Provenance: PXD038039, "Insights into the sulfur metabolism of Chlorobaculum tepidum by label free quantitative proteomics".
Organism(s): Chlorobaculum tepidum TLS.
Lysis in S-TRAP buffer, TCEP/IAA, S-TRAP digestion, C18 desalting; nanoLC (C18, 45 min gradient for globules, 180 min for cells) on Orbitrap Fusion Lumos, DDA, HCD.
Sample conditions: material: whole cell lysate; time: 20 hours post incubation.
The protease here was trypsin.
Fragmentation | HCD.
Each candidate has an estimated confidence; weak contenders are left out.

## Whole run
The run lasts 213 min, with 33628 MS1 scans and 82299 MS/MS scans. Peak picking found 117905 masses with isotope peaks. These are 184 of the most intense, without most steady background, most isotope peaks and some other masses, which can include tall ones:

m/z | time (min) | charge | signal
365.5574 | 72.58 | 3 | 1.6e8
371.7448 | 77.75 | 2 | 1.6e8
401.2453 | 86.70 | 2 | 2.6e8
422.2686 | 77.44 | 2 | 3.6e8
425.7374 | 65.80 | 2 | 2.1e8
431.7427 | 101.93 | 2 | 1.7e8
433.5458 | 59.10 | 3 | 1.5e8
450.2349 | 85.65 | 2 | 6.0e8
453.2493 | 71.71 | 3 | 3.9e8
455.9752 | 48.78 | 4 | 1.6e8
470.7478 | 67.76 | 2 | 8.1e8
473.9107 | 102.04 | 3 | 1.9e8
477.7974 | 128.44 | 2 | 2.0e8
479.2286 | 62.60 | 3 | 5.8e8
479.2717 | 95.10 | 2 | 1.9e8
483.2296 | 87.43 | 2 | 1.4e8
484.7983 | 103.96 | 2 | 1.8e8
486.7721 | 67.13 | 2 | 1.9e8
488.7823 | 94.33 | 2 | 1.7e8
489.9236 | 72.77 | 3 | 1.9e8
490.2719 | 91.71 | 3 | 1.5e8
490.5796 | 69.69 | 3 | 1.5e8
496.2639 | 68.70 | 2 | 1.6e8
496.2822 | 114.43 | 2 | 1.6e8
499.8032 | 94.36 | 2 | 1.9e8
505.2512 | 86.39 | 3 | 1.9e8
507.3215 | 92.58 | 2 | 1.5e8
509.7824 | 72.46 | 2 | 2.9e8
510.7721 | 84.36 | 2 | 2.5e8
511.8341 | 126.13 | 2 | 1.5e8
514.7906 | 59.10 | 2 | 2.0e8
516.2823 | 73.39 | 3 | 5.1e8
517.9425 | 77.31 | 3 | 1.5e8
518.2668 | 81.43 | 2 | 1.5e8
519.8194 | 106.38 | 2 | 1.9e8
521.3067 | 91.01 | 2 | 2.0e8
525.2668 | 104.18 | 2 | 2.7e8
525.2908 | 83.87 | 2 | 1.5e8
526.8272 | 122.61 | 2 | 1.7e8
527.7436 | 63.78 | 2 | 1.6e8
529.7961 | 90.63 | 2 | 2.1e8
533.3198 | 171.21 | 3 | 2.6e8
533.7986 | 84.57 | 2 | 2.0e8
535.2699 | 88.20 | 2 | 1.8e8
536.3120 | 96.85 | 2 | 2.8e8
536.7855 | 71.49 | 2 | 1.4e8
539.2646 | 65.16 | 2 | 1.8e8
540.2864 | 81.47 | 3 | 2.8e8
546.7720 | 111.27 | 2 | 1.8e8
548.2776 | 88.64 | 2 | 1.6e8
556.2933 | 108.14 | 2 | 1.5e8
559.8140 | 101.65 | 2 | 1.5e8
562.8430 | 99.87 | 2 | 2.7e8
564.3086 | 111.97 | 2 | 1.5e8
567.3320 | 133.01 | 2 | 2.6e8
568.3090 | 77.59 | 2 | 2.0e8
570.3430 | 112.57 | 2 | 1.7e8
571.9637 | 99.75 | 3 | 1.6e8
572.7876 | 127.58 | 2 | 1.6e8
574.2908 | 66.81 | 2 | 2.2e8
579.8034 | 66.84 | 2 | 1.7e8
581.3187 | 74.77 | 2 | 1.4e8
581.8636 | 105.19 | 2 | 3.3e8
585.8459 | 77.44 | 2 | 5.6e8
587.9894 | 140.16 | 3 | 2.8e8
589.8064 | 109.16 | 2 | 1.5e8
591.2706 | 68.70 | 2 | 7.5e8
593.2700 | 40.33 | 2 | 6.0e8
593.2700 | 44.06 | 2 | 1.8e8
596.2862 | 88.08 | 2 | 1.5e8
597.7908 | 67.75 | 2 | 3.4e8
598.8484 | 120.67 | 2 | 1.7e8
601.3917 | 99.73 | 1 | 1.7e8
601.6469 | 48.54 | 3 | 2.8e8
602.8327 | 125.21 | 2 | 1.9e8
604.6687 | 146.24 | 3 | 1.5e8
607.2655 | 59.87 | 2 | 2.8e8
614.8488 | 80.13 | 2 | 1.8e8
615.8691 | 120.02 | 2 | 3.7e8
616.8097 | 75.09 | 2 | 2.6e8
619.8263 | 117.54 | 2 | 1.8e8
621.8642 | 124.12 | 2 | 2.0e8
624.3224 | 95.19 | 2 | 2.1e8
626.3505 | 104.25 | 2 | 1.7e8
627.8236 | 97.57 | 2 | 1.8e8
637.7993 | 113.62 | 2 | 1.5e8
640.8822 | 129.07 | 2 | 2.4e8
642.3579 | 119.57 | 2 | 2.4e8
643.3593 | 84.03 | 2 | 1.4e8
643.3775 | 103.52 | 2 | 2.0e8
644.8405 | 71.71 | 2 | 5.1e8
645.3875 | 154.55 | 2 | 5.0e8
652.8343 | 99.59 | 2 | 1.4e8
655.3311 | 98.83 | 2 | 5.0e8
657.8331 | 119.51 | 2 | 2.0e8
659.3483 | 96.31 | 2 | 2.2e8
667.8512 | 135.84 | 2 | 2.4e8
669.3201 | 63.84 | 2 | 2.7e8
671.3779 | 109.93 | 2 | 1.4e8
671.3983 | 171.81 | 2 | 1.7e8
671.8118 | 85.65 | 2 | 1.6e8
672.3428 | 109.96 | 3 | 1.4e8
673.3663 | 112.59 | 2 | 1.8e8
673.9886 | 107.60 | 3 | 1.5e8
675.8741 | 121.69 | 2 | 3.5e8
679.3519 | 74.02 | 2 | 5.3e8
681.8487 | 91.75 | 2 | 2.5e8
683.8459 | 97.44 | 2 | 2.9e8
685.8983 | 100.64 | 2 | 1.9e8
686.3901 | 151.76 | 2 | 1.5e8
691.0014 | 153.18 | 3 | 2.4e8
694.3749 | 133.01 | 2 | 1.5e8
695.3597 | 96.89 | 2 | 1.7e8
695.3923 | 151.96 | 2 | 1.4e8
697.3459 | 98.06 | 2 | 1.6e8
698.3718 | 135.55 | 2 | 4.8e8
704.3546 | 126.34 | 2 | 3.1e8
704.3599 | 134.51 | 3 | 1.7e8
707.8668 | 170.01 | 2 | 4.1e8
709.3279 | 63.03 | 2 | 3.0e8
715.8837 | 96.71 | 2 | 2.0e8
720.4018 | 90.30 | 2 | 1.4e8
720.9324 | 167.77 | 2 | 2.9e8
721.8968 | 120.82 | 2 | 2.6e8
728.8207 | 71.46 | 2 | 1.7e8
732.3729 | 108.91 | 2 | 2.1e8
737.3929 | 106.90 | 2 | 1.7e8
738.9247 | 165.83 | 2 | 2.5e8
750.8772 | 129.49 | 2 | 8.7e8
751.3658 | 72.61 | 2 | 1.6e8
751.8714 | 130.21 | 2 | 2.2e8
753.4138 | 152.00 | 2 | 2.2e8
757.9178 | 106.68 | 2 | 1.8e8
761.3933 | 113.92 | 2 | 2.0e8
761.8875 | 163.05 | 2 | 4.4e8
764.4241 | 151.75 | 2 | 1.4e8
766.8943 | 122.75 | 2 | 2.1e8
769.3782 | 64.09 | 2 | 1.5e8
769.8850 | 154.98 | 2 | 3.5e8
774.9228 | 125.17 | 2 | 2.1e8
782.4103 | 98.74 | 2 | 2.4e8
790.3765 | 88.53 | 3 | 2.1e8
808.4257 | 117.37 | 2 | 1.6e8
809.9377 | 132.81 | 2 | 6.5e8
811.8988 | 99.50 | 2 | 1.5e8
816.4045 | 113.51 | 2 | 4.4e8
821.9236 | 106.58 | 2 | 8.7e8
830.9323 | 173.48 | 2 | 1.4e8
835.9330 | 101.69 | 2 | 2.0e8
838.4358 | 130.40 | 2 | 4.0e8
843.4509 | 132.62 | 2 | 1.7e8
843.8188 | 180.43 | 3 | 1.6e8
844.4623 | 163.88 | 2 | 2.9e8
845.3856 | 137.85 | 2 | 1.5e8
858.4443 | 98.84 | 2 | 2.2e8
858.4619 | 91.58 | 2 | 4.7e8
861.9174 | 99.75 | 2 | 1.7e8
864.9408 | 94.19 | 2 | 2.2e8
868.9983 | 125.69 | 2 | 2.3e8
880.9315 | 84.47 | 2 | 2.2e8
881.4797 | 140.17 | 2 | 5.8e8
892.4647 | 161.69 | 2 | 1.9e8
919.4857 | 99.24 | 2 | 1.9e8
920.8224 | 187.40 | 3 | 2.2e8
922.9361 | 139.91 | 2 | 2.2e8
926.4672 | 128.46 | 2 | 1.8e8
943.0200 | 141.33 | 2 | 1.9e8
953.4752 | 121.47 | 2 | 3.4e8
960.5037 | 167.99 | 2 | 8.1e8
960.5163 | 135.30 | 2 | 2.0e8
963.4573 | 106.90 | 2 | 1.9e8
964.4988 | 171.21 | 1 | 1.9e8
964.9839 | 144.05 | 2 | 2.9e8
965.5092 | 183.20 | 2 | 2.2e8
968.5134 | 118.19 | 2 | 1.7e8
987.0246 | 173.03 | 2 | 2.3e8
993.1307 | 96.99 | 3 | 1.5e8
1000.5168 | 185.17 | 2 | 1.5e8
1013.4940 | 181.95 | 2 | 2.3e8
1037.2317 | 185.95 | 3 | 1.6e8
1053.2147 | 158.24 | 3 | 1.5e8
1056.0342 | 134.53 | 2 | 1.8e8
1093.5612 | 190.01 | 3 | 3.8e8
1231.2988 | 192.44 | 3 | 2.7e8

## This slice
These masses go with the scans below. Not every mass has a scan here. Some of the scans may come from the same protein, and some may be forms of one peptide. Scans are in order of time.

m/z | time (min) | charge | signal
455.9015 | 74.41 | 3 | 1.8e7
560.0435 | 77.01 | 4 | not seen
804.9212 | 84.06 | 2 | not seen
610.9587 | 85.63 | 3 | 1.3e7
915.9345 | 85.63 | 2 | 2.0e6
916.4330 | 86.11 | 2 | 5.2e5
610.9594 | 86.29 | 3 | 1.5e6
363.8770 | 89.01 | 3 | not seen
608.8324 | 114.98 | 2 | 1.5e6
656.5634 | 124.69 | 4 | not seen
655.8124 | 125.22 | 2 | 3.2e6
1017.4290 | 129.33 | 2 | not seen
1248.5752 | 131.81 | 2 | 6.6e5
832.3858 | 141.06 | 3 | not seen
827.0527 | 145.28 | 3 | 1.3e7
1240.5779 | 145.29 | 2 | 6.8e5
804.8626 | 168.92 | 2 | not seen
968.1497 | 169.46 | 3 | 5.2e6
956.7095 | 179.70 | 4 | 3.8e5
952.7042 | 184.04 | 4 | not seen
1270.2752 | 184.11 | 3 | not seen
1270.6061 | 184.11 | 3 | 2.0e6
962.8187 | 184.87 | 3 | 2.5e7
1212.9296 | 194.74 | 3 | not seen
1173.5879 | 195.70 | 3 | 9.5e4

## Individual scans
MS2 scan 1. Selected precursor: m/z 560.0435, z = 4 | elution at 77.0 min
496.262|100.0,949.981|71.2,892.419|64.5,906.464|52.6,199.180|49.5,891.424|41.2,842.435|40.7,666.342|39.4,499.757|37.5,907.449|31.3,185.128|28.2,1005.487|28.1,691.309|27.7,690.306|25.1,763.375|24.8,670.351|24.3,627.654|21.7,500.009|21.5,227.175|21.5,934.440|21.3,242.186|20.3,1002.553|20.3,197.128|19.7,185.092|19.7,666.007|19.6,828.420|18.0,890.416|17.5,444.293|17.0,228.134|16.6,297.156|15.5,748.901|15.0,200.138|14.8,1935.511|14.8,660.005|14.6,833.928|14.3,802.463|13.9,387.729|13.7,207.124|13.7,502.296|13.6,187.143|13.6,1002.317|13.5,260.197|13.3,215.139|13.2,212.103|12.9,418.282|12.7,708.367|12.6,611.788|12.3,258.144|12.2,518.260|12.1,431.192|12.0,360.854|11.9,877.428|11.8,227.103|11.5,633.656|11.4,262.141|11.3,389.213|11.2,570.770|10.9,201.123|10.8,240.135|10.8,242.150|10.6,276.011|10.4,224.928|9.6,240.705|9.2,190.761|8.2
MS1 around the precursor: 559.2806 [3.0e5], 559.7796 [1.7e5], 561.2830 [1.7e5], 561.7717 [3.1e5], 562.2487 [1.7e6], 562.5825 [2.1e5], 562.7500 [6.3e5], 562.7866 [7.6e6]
Peptide matches:
  AAVPSGASTGVHEAVELRDKDK (confidence 0.90)
Ion assignments: 240.135: int(TGV-H2O); 242.150: b3; 258.144: int(TGV); 262.141: y2; 387.729: y6^2; 499.757: y19^4; 500.009: y19^4 iso1; 518.260: b12^2; 633.656: y18^3; 666.007: y19^3; 666.342: y19^3 iso1; 670.351: y11^2; 833.928: y15-NH3^2; 842.435: y15^2; 906.464: y17^2; 949.981: y18^2; 1002.553: y8

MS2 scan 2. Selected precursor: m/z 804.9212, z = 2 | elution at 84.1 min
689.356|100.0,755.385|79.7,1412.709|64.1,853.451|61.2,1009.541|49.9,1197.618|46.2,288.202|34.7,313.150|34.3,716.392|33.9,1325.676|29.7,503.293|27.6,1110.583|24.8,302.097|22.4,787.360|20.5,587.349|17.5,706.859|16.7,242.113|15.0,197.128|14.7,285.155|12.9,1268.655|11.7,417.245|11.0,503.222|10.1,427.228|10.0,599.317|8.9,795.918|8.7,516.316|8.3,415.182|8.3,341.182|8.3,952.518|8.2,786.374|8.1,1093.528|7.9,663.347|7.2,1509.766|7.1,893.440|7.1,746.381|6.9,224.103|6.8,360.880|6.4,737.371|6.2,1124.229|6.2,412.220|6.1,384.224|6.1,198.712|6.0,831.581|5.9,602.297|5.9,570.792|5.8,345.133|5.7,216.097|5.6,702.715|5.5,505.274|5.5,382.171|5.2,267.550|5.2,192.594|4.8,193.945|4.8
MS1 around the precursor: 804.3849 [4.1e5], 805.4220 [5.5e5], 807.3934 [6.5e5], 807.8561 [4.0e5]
Peptide matches:
  VPSGASTGVHEAVELR (confidence 0.99)
Ion assignments: 197.128: b2; 216.097: int(SGA); 224.103: int(PSG-H2O); 242.113: int(PSG); 288.202: y2; 313.150: int(PSGA); 341.182: b4; 384.224: a5; 412.220: b5; 417.245: y3; 505.274: y9^2; 516.316: y4; 587.349: y5; 599.317: y11^2; 663.347: y13^2; 706.859: y14^2; 716.392: y6; 746.381: y15-H2O^2; 755.385: y15^2; 795.918: prec-H2O^2; 853.451: y7; 893.440: b10; 952.518: y8; 1009.541: y9; 1093.528: b12; 1110.583: y10; 1197.618: y11; 1268.655: y12; 1325.676: y13; 1412.709: y14; 1509.766: y15

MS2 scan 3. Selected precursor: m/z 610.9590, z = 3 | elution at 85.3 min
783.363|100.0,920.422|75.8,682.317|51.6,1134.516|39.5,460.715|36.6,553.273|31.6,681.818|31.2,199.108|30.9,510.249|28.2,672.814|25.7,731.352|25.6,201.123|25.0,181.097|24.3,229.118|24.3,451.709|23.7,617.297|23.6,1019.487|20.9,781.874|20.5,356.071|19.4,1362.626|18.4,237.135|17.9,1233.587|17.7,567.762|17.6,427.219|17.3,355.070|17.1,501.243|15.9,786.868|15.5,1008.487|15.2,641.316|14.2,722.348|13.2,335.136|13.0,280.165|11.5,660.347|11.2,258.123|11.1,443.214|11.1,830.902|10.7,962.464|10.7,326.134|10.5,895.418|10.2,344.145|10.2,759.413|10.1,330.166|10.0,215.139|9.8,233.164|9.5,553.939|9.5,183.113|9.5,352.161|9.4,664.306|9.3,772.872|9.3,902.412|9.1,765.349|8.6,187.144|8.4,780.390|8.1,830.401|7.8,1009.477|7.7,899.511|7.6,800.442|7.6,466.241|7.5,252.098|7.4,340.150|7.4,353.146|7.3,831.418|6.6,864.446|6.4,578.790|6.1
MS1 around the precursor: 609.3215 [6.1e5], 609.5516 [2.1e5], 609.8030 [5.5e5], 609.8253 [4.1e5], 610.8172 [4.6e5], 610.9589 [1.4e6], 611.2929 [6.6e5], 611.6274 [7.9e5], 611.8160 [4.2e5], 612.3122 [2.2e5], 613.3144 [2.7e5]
Peptide matches:
  GNPTVEVDVHTESSFGR (confidence 0.99)
Ion assignments: 181.097: int(PT-H2O); 183.113: int(TV-H2O); 199.108: int(PT); 201.123: int(TV); 229.118: int(VE); 237.135: int(VH); 252.098: b3-NH3; 326.134: int(EVD-H2O); 330.166: int(TVE); 344.145: int(EVD); 352.161: b4-H2O; 353.146: b4-NH3; 427.219: int(PTVE); 443.214: int(VEVD); 451.709: y8-H2O^2; 460.715: y8^2; 466.241: y4; 501.243: y9-H2O^2; 510.249: y9^2; 553.273: y5; 553.939: y15^3; 567.762: y10^2; 617.297: y11^2; 641.316: int(PTVEVD); 664.306: y6-H2O; 672.814: y12-H2O^2; 681.818: y12^2; 682.317: y6; 722.348: y13-H2O^2; 731.352: y13^2; 765.349: y7-H2O; 772.872: y14-H2O^2; 781.874: y14^2; 783.363: y7; 830.401: y15^2; 830.902: y15^2 iso1; 902.412: y8-H2O; 920.422: y8; 1019.487: y9; 1134.516: y10; 1233.587: y11; 1362.626: y12

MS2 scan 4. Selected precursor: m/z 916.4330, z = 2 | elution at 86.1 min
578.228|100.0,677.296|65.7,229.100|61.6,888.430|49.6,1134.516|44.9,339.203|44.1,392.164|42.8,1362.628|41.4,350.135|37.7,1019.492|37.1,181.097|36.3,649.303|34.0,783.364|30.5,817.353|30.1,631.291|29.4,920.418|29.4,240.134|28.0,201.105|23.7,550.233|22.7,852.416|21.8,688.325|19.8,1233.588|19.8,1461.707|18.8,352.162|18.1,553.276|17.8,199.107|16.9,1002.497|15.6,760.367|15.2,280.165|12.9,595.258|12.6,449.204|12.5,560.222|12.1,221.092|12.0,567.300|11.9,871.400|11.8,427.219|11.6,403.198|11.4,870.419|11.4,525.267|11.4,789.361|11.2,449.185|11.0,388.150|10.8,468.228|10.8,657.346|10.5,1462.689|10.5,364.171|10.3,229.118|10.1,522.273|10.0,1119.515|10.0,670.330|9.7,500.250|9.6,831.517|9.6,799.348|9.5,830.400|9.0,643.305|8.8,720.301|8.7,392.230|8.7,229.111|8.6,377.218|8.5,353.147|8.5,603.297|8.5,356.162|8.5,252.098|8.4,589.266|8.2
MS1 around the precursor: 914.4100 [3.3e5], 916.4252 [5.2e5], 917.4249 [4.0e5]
Peptide matches:
  GNPTVEVDVHTESSFGR as its M+1 isotope (confidence 0.98)
Ion assignments: 252.098: b3-NH3; 352.162: b4-H2O; 353.147: b4-NH3; 427.219: int(PTVE); 553.276: y5; 631.291: b12-NH3^2; 783.364: y7; 830.400: y15^2; 920.418: y8; 1019.492: y9; 1134.516: y10; 1233.588: y11; 1362.628: y12; 1461.707: y13

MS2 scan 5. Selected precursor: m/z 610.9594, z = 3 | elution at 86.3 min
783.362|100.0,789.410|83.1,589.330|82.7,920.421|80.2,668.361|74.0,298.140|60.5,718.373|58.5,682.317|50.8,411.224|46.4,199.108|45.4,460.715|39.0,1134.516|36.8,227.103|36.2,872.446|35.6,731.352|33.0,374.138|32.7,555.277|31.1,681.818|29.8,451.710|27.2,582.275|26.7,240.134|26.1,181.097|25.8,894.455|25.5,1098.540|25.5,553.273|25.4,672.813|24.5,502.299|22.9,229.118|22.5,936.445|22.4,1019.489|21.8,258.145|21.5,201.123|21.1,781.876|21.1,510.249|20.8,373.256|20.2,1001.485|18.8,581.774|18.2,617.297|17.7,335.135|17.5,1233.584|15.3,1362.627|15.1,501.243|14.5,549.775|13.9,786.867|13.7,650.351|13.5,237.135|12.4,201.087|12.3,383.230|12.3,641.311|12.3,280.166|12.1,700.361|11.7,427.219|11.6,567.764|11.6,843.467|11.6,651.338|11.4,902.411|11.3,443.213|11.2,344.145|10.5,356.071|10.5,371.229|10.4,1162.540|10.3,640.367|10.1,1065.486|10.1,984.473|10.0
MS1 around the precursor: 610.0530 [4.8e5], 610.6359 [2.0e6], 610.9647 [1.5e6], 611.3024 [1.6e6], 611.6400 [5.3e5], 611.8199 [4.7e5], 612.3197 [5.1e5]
The same precursor as scan 3. Shared peaks include that scan's y10, y10^2, y11, y11^2, y12, y12^2, y13^2 and y14^2.
Peptide matches:
  GNPTVEVDVHTESSFGR (confidence 0.99)
Ion assignments: 344.145: int(EVD); 427.219: int(PTVE); 443.213: int(VEVD); 451.710: y8-H2O^2; 460.715: y8^2; 501.243: y9-H2O^2; 510.249: y9^2; 553.273: y5; 567.764: y10^2; 617.297: y11^2; 641.311: int(PTVEVD); 672.813: y12-H2O^2; 681.818: y12^2; 682.317: y6; 731.352: y13^2; 781.876: y14^2; 783.362: y7; 902.411: y8-H2O; 920.421: y8; 1001.485: y9-H2O; 1019.489: y9; 1134.516: y10; 1233.584: y11; 1362.627: y12
Looks chimeric with: KEPAELPEM(ox)AESEVVR, 3+, precursor 610.64. Ions: 258.145: b2; 373.256: y3; 502.299: y4; 555.277: b5; 589.330: y5; 668.361: b6; 718.373: y6; 789.410: y7; 894.455: b8; 936.445: y8; 1065.486: y9; 1162.540: y10

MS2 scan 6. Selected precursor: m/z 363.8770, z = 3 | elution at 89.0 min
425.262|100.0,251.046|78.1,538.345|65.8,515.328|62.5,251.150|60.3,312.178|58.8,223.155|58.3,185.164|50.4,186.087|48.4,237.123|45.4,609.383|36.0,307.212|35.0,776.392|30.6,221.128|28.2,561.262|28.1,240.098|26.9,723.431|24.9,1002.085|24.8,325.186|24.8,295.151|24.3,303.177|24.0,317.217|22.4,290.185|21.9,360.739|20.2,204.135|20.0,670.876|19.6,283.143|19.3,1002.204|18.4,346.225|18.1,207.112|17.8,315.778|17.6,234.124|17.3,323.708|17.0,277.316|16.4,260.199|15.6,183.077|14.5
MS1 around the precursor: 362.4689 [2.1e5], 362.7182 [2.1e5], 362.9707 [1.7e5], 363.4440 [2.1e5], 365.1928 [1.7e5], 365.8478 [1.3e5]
Peptide matches: unassigned

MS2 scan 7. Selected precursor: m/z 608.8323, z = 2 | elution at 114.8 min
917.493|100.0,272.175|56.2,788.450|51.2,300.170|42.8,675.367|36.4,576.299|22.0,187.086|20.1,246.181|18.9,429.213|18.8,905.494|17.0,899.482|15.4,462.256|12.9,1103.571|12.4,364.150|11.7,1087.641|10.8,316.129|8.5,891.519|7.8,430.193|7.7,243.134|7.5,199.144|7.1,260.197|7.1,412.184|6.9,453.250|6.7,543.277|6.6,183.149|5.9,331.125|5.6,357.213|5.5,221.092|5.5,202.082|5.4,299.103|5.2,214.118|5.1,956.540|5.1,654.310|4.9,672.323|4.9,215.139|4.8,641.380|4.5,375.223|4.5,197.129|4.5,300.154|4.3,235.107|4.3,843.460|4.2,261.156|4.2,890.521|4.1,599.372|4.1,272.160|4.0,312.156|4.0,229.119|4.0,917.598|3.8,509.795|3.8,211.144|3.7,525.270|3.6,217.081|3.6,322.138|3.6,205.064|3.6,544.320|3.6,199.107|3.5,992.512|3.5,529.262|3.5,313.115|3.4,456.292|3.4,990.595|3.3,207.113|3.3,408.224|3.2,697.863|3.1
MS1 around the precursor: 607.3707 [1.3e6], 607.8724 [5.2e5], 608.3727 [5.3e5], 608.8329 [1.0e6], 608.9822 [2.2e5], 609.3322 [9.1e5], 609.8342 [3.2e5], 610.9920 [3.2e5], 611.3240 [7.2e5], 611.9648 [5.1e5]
Peptide matches:
  LWEIVNSEVK (confidence 0.99)
Ion assignments: 202.082: int(NS); 214.118: int(VN); 215.139: int(EI-CO); 217.081: int(SE); 229.119: int(EV); 243.134: int(EI); 246.181: y2; 272.175: a2; 300.170: b2; 313.115: int(NSE-H2O); 316.129: int(WE); 331.125: int(NSE); 357.213: y3-H2O; 375.223: y3; 429.213: b3; 430.193: int(VNSE); 462.256: y4; 576.299: y5; 675.367: y6; 788.450: y7; 899.482: y8-H2O; 917.493: y8; 1103.571: y9

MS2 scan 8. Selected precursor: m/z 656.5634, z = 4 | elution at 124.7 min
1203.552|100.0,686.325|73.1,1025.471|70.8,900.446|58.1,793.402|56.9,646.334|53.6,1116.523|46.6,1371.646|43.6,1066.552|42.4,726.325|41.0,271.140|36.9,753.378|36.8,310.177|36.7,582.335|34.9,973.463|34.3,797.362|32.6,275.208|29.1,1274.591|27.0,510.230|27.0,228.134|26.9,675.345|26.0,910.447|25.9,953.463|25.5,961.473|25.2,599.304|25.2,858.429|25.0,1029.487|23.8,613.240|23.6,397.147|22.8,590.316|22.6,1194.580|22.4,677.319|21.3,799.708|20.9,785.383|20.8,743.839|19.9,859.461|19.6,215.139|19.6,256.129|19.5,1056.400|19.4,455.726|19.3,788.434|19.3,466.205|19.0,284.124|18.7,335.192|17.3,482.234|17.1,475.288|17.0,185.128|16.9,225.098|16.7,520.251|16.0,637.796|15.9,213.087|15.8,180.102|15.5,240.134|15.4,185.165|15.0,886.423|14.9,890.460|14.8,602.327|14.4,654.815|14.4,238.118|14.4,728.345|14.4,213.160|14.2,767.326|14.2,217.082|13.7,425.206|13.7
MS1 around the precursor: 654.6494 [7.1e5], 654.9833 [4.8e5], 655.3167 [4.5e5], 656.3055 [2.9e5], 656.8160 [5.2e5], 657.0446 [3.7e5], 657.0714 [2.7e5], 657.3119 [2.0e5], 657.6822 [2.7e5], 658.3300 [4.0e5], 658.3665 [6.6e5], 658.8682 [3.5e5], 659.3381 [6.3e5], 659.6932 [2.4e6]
Peptide matches:
  GGLGDGHVM(ox)IALDPASSEFYDAEKK (confidence 0.99)
Ion assignments: 228.134: b3; 238.118: int(PAS-H2O); 256.129: int(PAS); 275.208: y2; 284.124: int(DPA); 475.288: y4; 590.316: y5; 637.796: y11^2; 686.325: y12^2; 743.839: y13^2; 753.378: y6; 900.446: y7; 1029.487: y8; 1116.523: y9; 1203.552: y10; 1274.591: y11; 1371.646: y12
Looks chimeric with: GNVIPADHVLSTYGADALR, 3+, precursor 657.01. Ions: 271.140: b3; 602.327: y6; 953.463: y9; 1066.552: y10

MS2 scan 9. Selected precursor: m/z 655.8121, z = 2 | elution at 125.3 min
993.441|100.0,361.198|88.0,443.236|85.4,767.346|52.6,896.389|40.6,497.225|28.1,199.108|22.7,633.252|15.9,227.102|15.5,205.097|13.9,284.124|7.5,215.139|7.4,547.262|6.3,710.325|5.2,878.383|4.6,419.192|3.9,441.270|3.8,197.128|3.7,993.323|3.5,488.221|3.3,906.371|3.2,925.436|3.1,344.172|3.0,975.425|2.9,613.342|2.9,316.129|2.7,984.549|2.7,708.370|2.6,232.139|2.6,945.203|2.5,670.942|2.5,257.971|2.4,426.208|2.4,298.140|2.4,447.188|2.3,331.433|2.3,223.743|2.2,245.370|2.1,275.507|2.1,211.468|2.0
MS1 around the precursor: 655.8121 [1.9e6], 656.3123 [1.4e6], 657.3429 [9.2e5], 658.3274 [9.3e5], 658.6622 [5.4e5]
Peptide matches:
  FGIPEGYADWR (confidence 0.99)
Ion assignments: 199.108: int(PE-CO); 205.097: b2; 227.102: int(PE); 284.124: int(PEG); 344.172: y2-NH3; 361.198: y2; 447.188: int(PEGY); 488.221: y8-H2O^2; 497.225: y8^2; 547.262: y4; 633.252: int(PEGYAD); 710.325: y5; 767.346: y6; 878.383: y7-H2O; 896.389: y7; 975.425: y8-H2O; 993.441: y8

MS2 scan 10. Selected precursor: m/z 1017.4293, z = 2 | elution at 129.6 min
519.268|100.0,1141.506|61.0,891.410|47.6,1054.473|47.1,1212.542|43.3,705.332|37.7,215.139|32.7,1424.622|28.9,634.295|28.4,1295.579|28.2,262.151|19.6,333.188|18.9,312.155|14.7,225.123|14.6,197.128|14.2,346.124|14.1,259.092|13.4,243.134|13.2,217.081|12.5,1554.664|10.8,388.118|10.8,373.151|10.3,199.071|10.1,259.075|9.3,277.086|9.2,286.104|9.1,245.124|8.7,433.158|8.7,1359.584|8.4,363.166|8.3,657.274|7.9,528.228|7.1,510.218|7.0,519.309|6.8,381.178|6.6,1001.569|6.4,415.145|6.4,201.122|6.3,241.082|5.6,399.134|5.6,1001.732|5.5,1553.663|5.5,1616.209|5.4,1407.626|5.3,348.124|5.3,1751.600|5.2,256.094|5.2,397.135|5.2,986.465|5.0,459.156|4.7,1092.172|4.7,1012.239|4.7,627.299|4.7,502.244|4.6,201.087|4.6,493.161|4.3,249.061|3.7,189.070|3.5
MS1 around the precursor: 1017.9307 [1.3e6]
Peptide matches:
  ELSSEEM(ox)ASYWADWASR (confidence 0.99)
Ion assignments: 199.071: int(SE-H2O); 201.122: int(LS); 215.139: a2; 217.081: int(SE); 225.123: b2-H2O; 241.082: int(EE-H2O); 243.134: b2; 245.124: y2-NH3; 259.075: int(EM(ox)-H2O); 259.092: int(EE); 262.151: y2; 277.086: int(EM(ox)); 312.155: b3-H2O; 333.188: y3; 346.124: int(SEE); 348.124: int(EM(ox)A); 373.151: int(WAD); 433.158: int(SSEE); 493.161: int(SEEM(ox)); 502.244: y4-NH3; 519.268: y4; 528.228: b5-H2O; 634.295: y5; 657.274: b6-H2O; 705.332: y6; 891.410: y7; 1054.473: y8; 1141.506: y9; 1212.542: y10; 1295.579: y11-CH4SO; 1359.584: y11; 1424.622: y12-CH4SO; 1553.663: y13-CH4SO

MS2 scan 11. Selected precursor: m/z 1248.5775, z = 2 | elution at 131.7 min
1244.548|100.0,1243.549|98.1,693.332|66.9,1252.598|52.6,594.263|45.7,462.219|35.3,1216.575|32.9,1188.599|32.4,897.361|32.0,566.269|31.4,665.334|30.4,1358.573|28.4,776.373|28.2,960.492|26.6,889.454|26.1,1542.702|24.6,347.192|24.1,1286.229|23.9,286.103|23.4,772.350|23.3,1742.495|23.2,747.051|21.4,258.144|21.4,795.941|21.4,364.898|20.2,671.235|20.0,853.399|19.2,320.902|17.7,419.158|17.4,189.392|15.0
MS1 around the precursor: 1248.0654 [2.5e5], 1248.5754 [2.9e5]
Peptide matches:
  GGLGDGHVM(ox)IALDPASSEFYDAEK as its M+1 isotope (confidence 0.90)
Ion assignments: 258.144: y2-H2O; 347.192: y3; 462.219: y4; 566.269: a7; 594.263: b7; 665.334: a8; 693.332: b8; 772.350: y6; 776.373: b9-CH4SO; 853.399: b18-H2O^2; 889.454: b10-CH4SO; 960.492: b11-CH4SO; 1188.599: b13-CH4SO; 1243.549: y11; 1244.548: y11 iso1; 1252.598: b13; 1358.573: y12; 1542.702: y14

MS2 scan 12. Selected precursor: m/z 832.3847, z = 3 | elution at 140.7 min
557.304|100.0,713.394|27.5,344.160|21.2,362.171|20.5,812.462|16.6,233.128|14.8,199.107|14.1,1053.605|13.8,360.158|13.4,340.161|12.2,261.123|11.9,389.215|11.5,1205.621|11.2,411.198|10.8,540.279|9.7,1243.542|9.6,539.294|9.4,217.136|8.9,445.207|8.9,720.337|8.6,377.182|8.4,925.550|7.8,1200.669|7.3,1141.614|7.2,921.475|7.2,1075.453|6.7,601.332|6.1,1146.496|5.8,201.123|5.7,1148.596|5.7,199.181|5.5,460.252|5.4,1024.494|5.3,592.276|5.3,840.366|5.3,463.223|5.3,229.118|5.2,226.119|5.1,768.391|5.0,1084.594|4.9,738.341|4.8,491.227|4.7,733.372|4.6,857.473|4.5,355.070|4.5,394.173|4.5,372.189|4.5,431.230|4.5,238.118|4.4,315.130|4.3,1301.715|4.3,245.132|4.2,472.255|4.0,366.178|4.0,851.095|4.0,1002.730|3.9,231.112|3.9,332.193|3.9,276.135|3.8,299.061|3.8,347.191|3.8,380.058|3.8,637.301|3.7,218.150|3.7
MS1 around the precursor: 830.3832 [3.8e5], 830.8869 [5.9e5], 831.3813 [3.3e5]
Compared with scan 8, the neutral mass is about 128.09 Da lighter. Shifted by that mass: that scan's y4 to 347.191 (y3 here), y10 to 1075.453 (y9 here), y11 to 1146.496 (y10 here), y12 to 1243.542 (y11 here).
Peptide matches:
  GGLGDGHVM(ox)IALDPASSEFYDAEK (confidence 0.90)
Ion assignments: 347.191: y3; 840.366: b9; 1024.494: b11; 1075.453: y9; 1146.496: y10; 1243.542: y11

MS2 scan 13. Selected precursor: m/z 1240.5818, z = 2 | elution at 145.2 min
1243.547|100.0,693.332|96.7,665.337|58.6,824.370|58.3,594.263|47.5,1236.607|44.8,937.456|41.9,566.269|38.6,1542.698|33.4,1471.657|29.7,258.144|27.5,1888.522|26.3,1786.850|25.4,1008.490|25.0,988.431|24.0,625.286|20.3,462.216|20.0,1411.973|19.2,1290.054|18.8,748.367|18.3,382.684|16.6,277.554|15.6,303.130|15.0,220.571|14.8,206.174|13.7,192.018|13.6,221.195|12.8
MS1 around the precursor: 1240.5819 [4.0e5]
Peptide matches:
  GGLGDGHVMIALDPASSEFYDAEK as its M+1 isotope (confidence 0.90)
Ion assignments: 258.144: y2-H2O; 462.216: y4; 566.269: a7; 594.263: b7; 625.286: y5; 665.337: a8; 693.332: b8; 824.370: b9; 937.456: b10; 988.431: y8; 1008.490: b11; 1236.607: b13; 1243.547: y11; 1471.657: y13; 1542.698: y14

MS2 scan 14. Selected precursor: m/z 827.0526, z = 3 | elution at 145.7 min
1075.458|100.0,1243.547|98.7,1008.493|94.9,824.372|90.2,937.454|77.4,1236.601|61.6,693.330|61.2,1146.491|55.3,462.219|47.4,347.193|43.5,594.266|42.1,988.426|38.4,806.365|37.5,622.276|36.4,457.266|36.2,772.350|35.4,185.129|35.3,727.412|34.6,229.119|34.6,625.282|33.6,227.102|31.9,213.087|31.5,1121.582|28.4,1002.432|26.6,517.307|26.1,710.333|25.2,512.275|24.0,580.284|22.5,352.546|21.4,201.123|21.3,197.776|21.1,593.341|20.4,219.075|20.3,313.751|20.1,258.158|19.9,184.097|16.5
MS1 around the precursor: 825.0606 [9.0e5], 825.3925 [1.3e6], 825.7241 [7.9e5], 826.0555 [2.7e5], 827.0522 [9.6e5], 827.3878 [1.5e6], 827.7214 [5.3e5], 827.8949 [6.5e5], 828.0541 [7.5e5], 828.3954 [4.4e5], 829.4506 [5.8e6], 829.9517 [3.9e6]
Relative to scan 12, the neutral mass is about 16.00 Da lighter. Shared peaks include scan 12's y3, y9, y10 and y11. Shifted by that mass: scan 12's b9 to 824.372, b11 to 1008.493.
Peptide matches:
  GGLGDGHVMIALDPASSEFYDAEK (confidence 0.99)
Ion assignments: 185.129: int(IA); 201.123: int(LD-CO); 213.087: int(DP); 229.119: int(LD); 347.193: y3; 462.219: y4; 594.266: b7; 622.276: y11^2; 625.282: y5; 693.330: b8; 772.350: y6; 806.365: b9-H2O; 824.372: b9; 937.454: b10; 988.426: y8; 1008.493: b11; 1075.458: y9; 1121.582: b12; 1146.491: y10; 1236.601: b13; 1243.547: y11

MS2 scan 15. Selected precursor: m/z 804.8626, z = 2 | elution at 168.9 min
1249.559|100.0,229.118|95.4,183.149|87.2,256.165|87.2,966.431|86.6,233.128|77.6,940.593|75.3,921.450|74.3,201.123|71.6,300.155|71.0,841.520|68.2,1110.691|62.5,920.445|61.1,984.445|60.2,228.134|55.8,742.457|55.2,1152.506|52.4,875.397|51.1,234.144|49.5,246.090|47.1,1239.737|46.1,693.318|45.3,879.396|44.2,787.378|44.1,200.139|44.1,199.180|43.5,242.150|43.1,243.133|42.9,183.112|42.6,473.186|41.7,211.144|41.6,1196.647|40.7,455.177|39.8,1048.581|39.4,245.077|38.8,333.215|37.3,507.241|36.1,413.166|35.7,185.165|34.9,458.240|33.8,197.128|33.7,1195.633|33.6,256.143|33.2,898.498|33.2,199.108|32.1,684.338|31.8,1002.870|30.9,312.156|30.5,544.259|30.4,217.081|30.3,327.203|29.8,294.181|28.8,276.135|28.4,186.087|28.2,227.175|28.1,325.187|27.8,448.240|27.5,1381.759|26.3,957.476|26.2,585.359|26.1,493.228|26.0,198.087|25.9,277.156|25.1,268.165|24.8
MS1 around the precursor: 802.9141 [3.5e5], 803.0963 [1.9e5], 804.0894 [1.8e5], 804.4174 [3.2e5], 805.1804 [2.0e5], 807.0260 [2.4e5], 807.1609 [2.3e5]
Peptide matches:
  IDMPWSWWSDASK (confidence 0.99)
Ion assignments: 201.123: a2; 229.118: b2; 234.144: y2; 507.241: y5; 693.318: y6; 879.396: y7; 966.431: y8; 1152.506: y9; 1249.559: y10

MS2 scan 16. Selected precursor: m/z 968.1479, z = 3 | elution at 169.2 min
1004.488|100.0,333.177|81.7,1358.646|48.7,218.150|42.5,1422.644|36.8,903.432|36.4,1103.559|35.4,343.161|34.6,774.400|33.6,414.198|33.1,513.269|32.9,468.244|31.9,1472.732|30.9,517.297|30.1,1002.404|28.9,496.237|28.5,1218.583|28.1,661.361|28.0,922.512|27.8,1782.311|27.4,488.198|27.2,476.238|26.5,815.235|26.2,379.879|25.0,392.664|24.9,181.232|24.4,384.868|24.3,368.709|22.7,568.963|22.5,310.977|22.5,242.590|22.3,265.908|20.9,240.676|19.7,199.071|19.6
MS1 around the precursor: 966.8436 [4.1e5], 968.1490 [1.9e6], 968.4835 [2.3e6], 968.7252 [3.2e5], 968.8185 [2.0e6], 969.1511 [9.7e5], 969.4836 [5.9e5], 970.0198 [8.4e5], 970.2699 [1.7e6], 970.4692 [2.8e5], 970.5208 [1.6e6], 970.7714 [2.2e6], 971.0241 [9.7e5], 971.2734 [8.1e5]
Peptide matches:
  AVENVNTLINDALLGM(ox)DVTEQEAIDAK (confidence 0.90)
Ion assignments: 218.150: y2; 333.177: y3; 343.161: int(VEN); 414.198: b4; 488.198: int(TEQE); 496.237: b5-NH3; 513.269: b5; 517.297: y5; 774.400: y7; 1004.488: y9; 1103.559: y10; 1218.583: y11; 1358.646: y13-CH4SO; 1422.644: y13

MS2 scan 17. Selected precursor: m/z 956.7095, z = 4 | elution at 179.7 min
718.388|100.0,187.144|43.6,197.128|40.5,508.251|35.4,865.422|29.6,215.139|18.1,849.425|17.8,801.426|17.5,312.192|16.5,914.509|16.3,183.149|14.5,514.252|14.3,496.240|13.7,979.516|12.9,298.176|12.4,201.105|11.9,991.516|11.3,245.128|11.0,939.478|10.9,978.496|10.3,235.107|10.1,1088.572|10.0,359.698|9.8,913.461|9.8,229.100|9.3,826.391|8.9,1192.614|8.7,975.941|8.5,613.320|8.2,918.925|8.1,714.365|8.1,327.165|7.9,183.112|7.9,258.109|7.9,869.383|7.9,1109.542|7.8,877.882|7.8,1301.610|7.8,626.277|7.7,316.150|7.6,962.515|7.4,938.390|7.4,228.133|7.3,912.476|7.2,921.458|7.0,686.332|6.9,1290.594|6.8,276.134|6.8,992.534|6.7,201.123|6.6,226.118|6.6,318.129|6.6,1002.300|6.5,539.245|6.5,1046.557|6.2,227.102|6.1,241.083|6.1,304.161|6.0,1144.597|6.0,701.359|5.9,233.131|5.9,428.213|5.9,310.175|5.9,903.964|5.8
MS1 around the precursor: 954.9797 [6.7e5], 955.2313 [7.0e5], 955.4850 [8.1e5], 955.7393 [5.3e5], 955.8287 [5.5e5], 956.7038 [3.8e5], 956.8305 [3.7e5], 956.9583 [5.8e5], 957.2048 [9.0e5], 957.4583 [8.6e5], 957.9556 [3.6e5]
Peptide matches:
  TLPVPMM(ox)NVLNGGAHADNTVDFQEFM(ox)IMPIGFER (confidence 0.35)
  TLPVPM(ox)MNVLNGGAHADNTVDFQEFM(ox)IMPIGFER (confidence 0.30)
  TLPVPMM(ox)NVLNGGAHADNTVDFQEFMIM(ox)PIGFER (confidence 0.10)
  TLPVPM(ox)MNVLNGGAHADNTVDFQEFMIM(ox)PIGFER (confidence 0.10)
  none of these (confidence 0.15)
Positional isomers that this scan does not fully resolve.
Ion assignments under the best match: 183.112: int(TV-H2O); 187.144: a2; 197.128: b2-H2O; 201.105: int(PM-CO); 201.123: int(TV); 215.139: b2; 226.118: y3^2; 228.133: int(LN); 229.100: int(PM); 258.109: int(QE); 276.134: int(FQ); 304.161: y2; 312.192: b3; 316.150: int(TVD); 359.698: y6^2; 508.251: y4; 701.359: y6-NH3; 718.388: y6; 849.425: y7; 962.515: y8; 1109.542: y9; 1192.614: y10-CH4SO; 1290.594: y23-H2O^2

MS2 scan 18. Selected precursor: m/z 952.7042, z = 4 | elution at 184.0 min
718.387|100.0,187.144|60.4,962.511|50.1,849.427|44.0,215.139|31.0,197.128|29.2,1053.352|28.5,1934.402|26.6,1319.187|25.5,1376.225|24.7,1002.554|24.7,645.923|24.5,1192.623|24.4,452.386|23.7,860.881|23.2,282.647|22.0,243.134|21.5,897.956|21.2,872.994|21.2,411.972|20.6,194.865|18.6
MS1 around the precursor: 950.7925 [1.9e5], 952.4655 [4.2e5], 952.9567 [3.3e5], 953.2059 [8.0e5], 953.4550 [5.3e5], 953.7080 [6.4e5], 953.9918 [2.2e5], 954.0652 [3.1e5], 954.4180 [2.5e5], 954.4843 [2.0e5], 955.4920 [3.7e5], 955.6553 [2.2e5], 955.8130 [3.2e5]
Peptide matches:
  TLPVPMM(ox)NVLNGGAHADNTVDFQEFMIMPIGFER (confidence 0.20)
  TLPVPM(ox)MNVLNGGAHADNTVDFQEFMIMPIGFER (confidence 0.20)
  TLPVPMMNVLNGGAHADNTVDFQEFM(ox)IMPIGFER (confidence 0.15)
  none of these (confidence 0.45)
Positional isomers that this scan does not fully resolve.
Ion assignments under the best match: 187.144: a2; 197.128: b2-H2O; 215.139: b2; 718.387: y6; 849.427: y7; 962.511: y8

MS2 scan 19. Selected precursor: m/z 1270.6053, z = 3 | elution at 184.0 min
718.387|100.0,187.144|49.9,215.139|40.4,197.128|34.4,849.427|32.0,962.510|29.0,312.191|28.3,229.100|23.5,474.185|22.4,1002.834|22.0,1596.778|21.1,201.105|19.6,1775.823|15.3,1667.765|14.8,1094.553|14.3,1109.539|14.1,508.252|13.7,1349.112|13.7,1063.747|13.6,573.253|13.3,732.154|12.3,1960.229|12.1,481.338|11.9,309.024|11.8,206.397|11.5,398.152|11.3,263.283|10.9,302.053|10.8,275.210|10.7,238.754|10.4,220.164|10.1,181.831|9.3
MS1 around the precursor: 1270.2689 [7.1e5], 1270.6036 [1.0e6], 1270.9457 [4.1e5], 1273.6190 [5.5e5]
Peptide matches:
  TLPVPMMNVLNGGAHADNTVDFQEFM(ox)IMPIGFER as its M+2 isotope (confidence 0.40)
  TLPVPMMNVLN(deam)GGAHADNTVDFQEFM(ox)IMPIGFER as its M+1 isotope (confidence 0.10)
  none of these (confidence 0.50)
The 1 Da shift has two readings: isotope or deamidation.
Ion assignments under the best match: 187.144: a2; 197.128: b2-H2O; 201.105: int(PM-CO); 215.139: b2; 229.100: int(PM); 312.191: b3; 474.185: int(PMMN); 508.252: y4; 573.253: int(PMMNV); 718.387: y6; 849.427: y7; 962.510: y8; 1109.539: y9; 1596.778: y13-CH4SO; 1775.823: y14

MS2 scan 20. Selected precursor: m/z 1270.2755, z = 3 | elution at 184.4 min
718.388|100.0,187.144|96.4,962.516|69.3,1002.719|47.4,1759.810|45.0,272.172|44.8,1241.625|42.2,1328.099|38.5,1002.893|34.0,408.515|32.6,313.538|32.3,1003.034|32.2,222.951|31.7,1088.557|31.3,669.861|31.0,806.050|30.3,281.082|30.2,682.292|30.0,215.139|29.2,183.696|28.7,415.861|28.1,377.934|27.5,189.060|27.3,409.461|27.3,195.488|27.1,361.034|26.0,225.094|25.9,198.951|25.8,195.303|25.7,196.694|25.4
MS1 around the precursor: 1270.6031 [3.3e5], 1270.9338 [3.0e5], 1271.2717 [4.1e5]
Peptide matches:
  TLPVPM(ox)MNVLNGGAHADNTVDFQEFMIMPIGFER as its M+1 isotope (confidence 0.25)
  TLPVPMM(ox)NVLNGGAHADNTVDFQEFMIMPIGFER as its M+1 isotope (confidence 0.25)
  none of these (confidence 0.50)
Positional isomers that this scan does not fully resolve.
Ion assignments under the best match: 187.144: a2; 215.139: b2; 718.388: y6; 962.516: y8; 1759.810: y14

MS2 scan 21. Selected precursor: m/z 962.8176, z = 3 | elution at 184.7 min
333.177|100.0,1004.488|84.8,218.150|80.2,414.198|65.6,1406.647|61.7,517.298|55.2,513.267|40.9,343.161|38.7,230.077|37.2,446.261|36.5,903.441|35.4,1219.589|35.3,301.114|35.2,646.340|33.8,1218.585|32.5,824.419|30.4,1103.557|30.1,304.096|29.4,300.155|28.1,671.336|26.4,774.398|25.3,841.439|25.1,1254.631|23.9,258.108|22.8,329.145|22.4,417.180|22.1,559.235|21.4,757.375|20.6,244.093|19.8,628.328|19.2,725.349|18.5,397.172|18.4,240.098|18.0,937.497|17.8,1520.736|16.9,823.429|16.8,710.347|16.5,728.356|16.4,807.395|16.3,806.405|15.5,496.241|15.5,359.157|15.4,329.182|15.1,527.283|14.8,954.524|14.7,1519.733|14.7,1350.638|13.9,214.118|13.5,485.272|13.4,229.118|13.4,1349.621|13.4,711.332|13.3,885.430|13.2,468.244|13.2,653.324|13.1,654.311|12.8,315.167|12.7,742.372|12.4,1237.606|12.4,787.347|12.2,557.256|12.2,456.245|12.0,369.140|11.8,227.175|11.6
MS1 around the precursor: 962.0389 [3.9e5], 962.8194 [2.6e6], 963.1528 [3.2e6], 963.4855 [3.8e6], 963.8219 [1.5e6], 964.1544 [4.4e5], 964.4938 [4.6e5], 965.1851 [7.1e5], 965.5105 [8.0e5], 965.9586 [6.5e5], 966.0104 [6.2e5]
Compared with scan 16, the neutral mass is about 15.99 Da lighter. Shared peaks include that scan's b5, y2, y3, y5, y7, y9, y10 and y11. Shifted by that mass: scan 16's y13 to 1406.647.
Peptide matches:
  AVENVNTLINDALLGMDVTEQEAIDAK (confidence 0.99)
Ion assignments: 214.118: int(NV); 218.150: y2; 227.175: int(LI); 229.118: int(VE); 230.077: int(ND); 240.098: int(EQ-H2O); 244.093: int(EN); 258.108: int(EQ); 300.155: b3; 301.114: int(NDA); 304.096: int(GMD); 315.167: y3-H2O; 329.145: int(QEA); 329.182: int(NTL); 333.177: y3; 343.161: int(VEN); 359.157: int(TEQ); 397.172: b4-NH3; 414.198: b4; 417.180: int(LGMD); 446.261: y4; 456.245: int(LIND); 485.272: a5; 496.241: b5-NH3; 513.267: b5; 517.298: y5; 628.328: y6-H2O; 646.340: y6; 710.347: b7-H2O; 711.332: b7-NH3; 728.356: b7; 757.375: y7-NH3; 774.398: y7; 823.429: b8-H2O; 824.419: b8-NH3; 841.439: b8; 885.430: y8-H2O; 903.441: y8; 937.497: b9-NH3; 954.524: b9; 1004.488: y9; 1103.557: y10; 1218.585: y11; 1219.589: y11 iso1; 1237.606: b12-NH3; 1254.631: b12; 1349.621: y12; 1406.647: y13; 1519.733: y14; 1520.736: y14 iso1

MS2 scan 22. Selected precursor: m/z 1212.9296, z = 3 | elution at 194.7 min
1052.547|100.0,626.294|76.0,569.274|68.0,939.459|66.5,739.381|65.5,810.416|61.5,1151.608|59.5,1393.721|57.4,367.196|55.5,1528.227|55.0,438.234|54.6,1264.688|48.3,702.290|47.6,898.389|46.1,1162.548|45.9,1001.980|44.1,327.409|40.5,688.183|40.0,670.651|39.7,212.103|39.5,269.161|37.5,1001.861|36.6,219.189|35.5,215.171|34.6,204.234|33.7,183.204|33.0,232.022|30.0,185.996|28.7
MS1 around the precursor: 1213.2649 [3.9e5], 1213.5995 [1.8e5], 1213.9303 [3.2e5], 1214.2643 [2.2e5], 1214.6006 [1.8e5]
Peptide matches:
  GLSTAVGDEGGFAPNVESNEQAIELVIEAIGMAGYK (confidence 0.90)
Ion assignments: 212.103: int(PN); 367.196: y3; 438.234: y4; 569.274: y5; 626.294: y6; 739.381: y7; 810.416: y8; 939.459: y9; 1052.547: y10; 1151.608: y11; 1264.688: y12; 1393.721: y13

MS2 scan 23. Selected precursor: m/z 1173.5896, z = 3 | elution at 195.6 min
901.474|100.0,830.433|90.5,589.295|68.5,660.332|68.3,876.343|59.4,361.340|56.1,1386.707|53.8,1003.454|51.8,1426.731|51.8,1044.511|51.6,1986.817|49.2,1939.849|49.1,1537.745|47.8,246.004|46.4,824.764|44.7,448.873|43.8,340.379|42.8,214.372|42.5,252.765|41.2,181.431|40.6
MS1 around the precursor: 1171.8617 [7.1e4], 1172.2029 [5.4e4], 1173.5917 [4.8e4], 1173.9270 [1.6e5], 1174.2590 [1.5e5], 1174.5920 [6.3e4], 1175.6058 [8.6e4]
Peptide matches:
  IGFIGSGWAQVAQAPAFSLMEDVELAAVASPTER (confidence 0.60)
  none of these (confidence 0.40)
Ion assignments: 589.295: y5; 660.332: y6; 830.433: y8; 901.474: y9; 1386.707: b14

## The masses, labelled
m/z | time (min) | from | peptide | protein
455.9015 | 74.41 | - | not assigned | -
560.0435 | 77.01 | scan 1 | AAVPSGASTGVHEAVELRDKDK | eno2
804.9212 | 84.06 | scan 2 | VPSGASTGVHEAVELR | eno2
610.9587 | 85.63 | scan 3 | GNPTVEVDVHTESSFGR | eno2
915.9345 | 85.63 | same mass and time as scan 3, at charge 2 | GNPTVEVDVHTESSFGR | eno2
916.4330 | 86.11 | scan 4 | GNPTVEVDVHTESSFGR as its M+1 isotope | eno2
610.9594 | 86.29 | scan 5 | GNPTVEVDVHTESSFGR | eno2
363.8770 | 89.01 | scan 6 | not assigned | -
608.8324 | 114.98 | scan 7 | LWEIVNSEVK | Oxidoreductase, Gfo/Idh/MocA family (Q8KFF4)
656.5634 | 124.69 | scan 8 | GGLGDGHVM(ox)IALDPASSEFYDAEKK | eno2
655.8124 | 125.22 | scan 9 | FGIPEGYADWR | Oxidoreductase, Gfo/Idh/MocA family (Q8KFF4)
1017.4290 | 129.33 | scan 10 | ELSSEEM(ox)ASYWADWASR | eno2
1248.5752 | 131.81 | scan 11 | GGLGDGHVM(ox)IALDPASSEFYDAEK as its M+1 isotope | eno2
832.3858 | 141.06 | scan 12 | GGLGDGHVM(ox)IALDPASSEFYDAEK | eno2
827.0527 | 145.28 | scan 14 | GGLGDGHVMIALDPASSEFYDAEK | eno2
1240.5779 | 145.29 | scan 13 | GGLGDGHVMIALDPASSEFYDAEK as its M+1 isotope | eno2
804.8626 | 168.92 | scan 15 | IDMPWSWWSDASK | Oxidoreductase, Gfo/Idh/MocA family (Q8KFF4)
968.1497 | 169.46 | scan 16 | AVENVNTLINDALLGM(ox)DVTEQEAIDAK | eno2
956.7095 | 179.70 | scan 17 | TLPVPMM(ox)NVLNGGAHADNTVDFQEFM(ox)IMPIGFER (site uncertain) | eno2
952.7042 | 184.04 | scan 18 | TLPVPMM(ox)NVLNGGAHADNTVDFQEFMIMPIGFER (only a guess) | eno2, if the peptide is right
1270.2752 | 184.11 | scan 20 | TLPVPM(ox)MNVLNGGAHADNTVDFQEFMIMPIGFER as its M+1 isotope (only a guess) | eno2, if the peptide is right
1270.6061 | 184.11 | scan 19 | TLPVPMMNVLNGGAHADNTVDFQEFM(ox)IMPIGFER as its M+2 isotope (only a guess) | eno2, if the peptide is right
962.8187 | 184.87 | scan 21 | AVENVNTLINDALLGMDVTEQEAIDAK | eno2
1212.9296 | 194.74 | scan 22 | GLSTAVGDEGGFAPNVESNEQAIELVIEAIGMAGYK | eno2
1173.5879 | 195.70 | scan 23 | IGFIGSGWAQVAQAPAFSLMEDVELAAVASPTER (uncertain) | Oxidoreductase, Gfo/Idh/MocA family (Q8KFF4), if the peptide is right

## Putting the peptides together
- Scans 1, 2, 3, 4, 5, 8, 10, 11, 12, 13, 14, 16, 17, 21 and 22: 9 peptides of Enolase 2 (eno2, Q8KG25). These scans cover residues 17-55, 66-92, 140-173, 196-231, 239-263 and 274-290 of its 437 residues. Scans 18, 19 and 20 may belong here too.
- Scans 7, 9 and 15: 3 peptides of Oxidoreductase, Gfo/Idh/MocA family (CT0373, Q8KFF4). These scans cover residues 49-59, 162-174 and 278-287 of its 381 residues. Scan 23 may belong here too.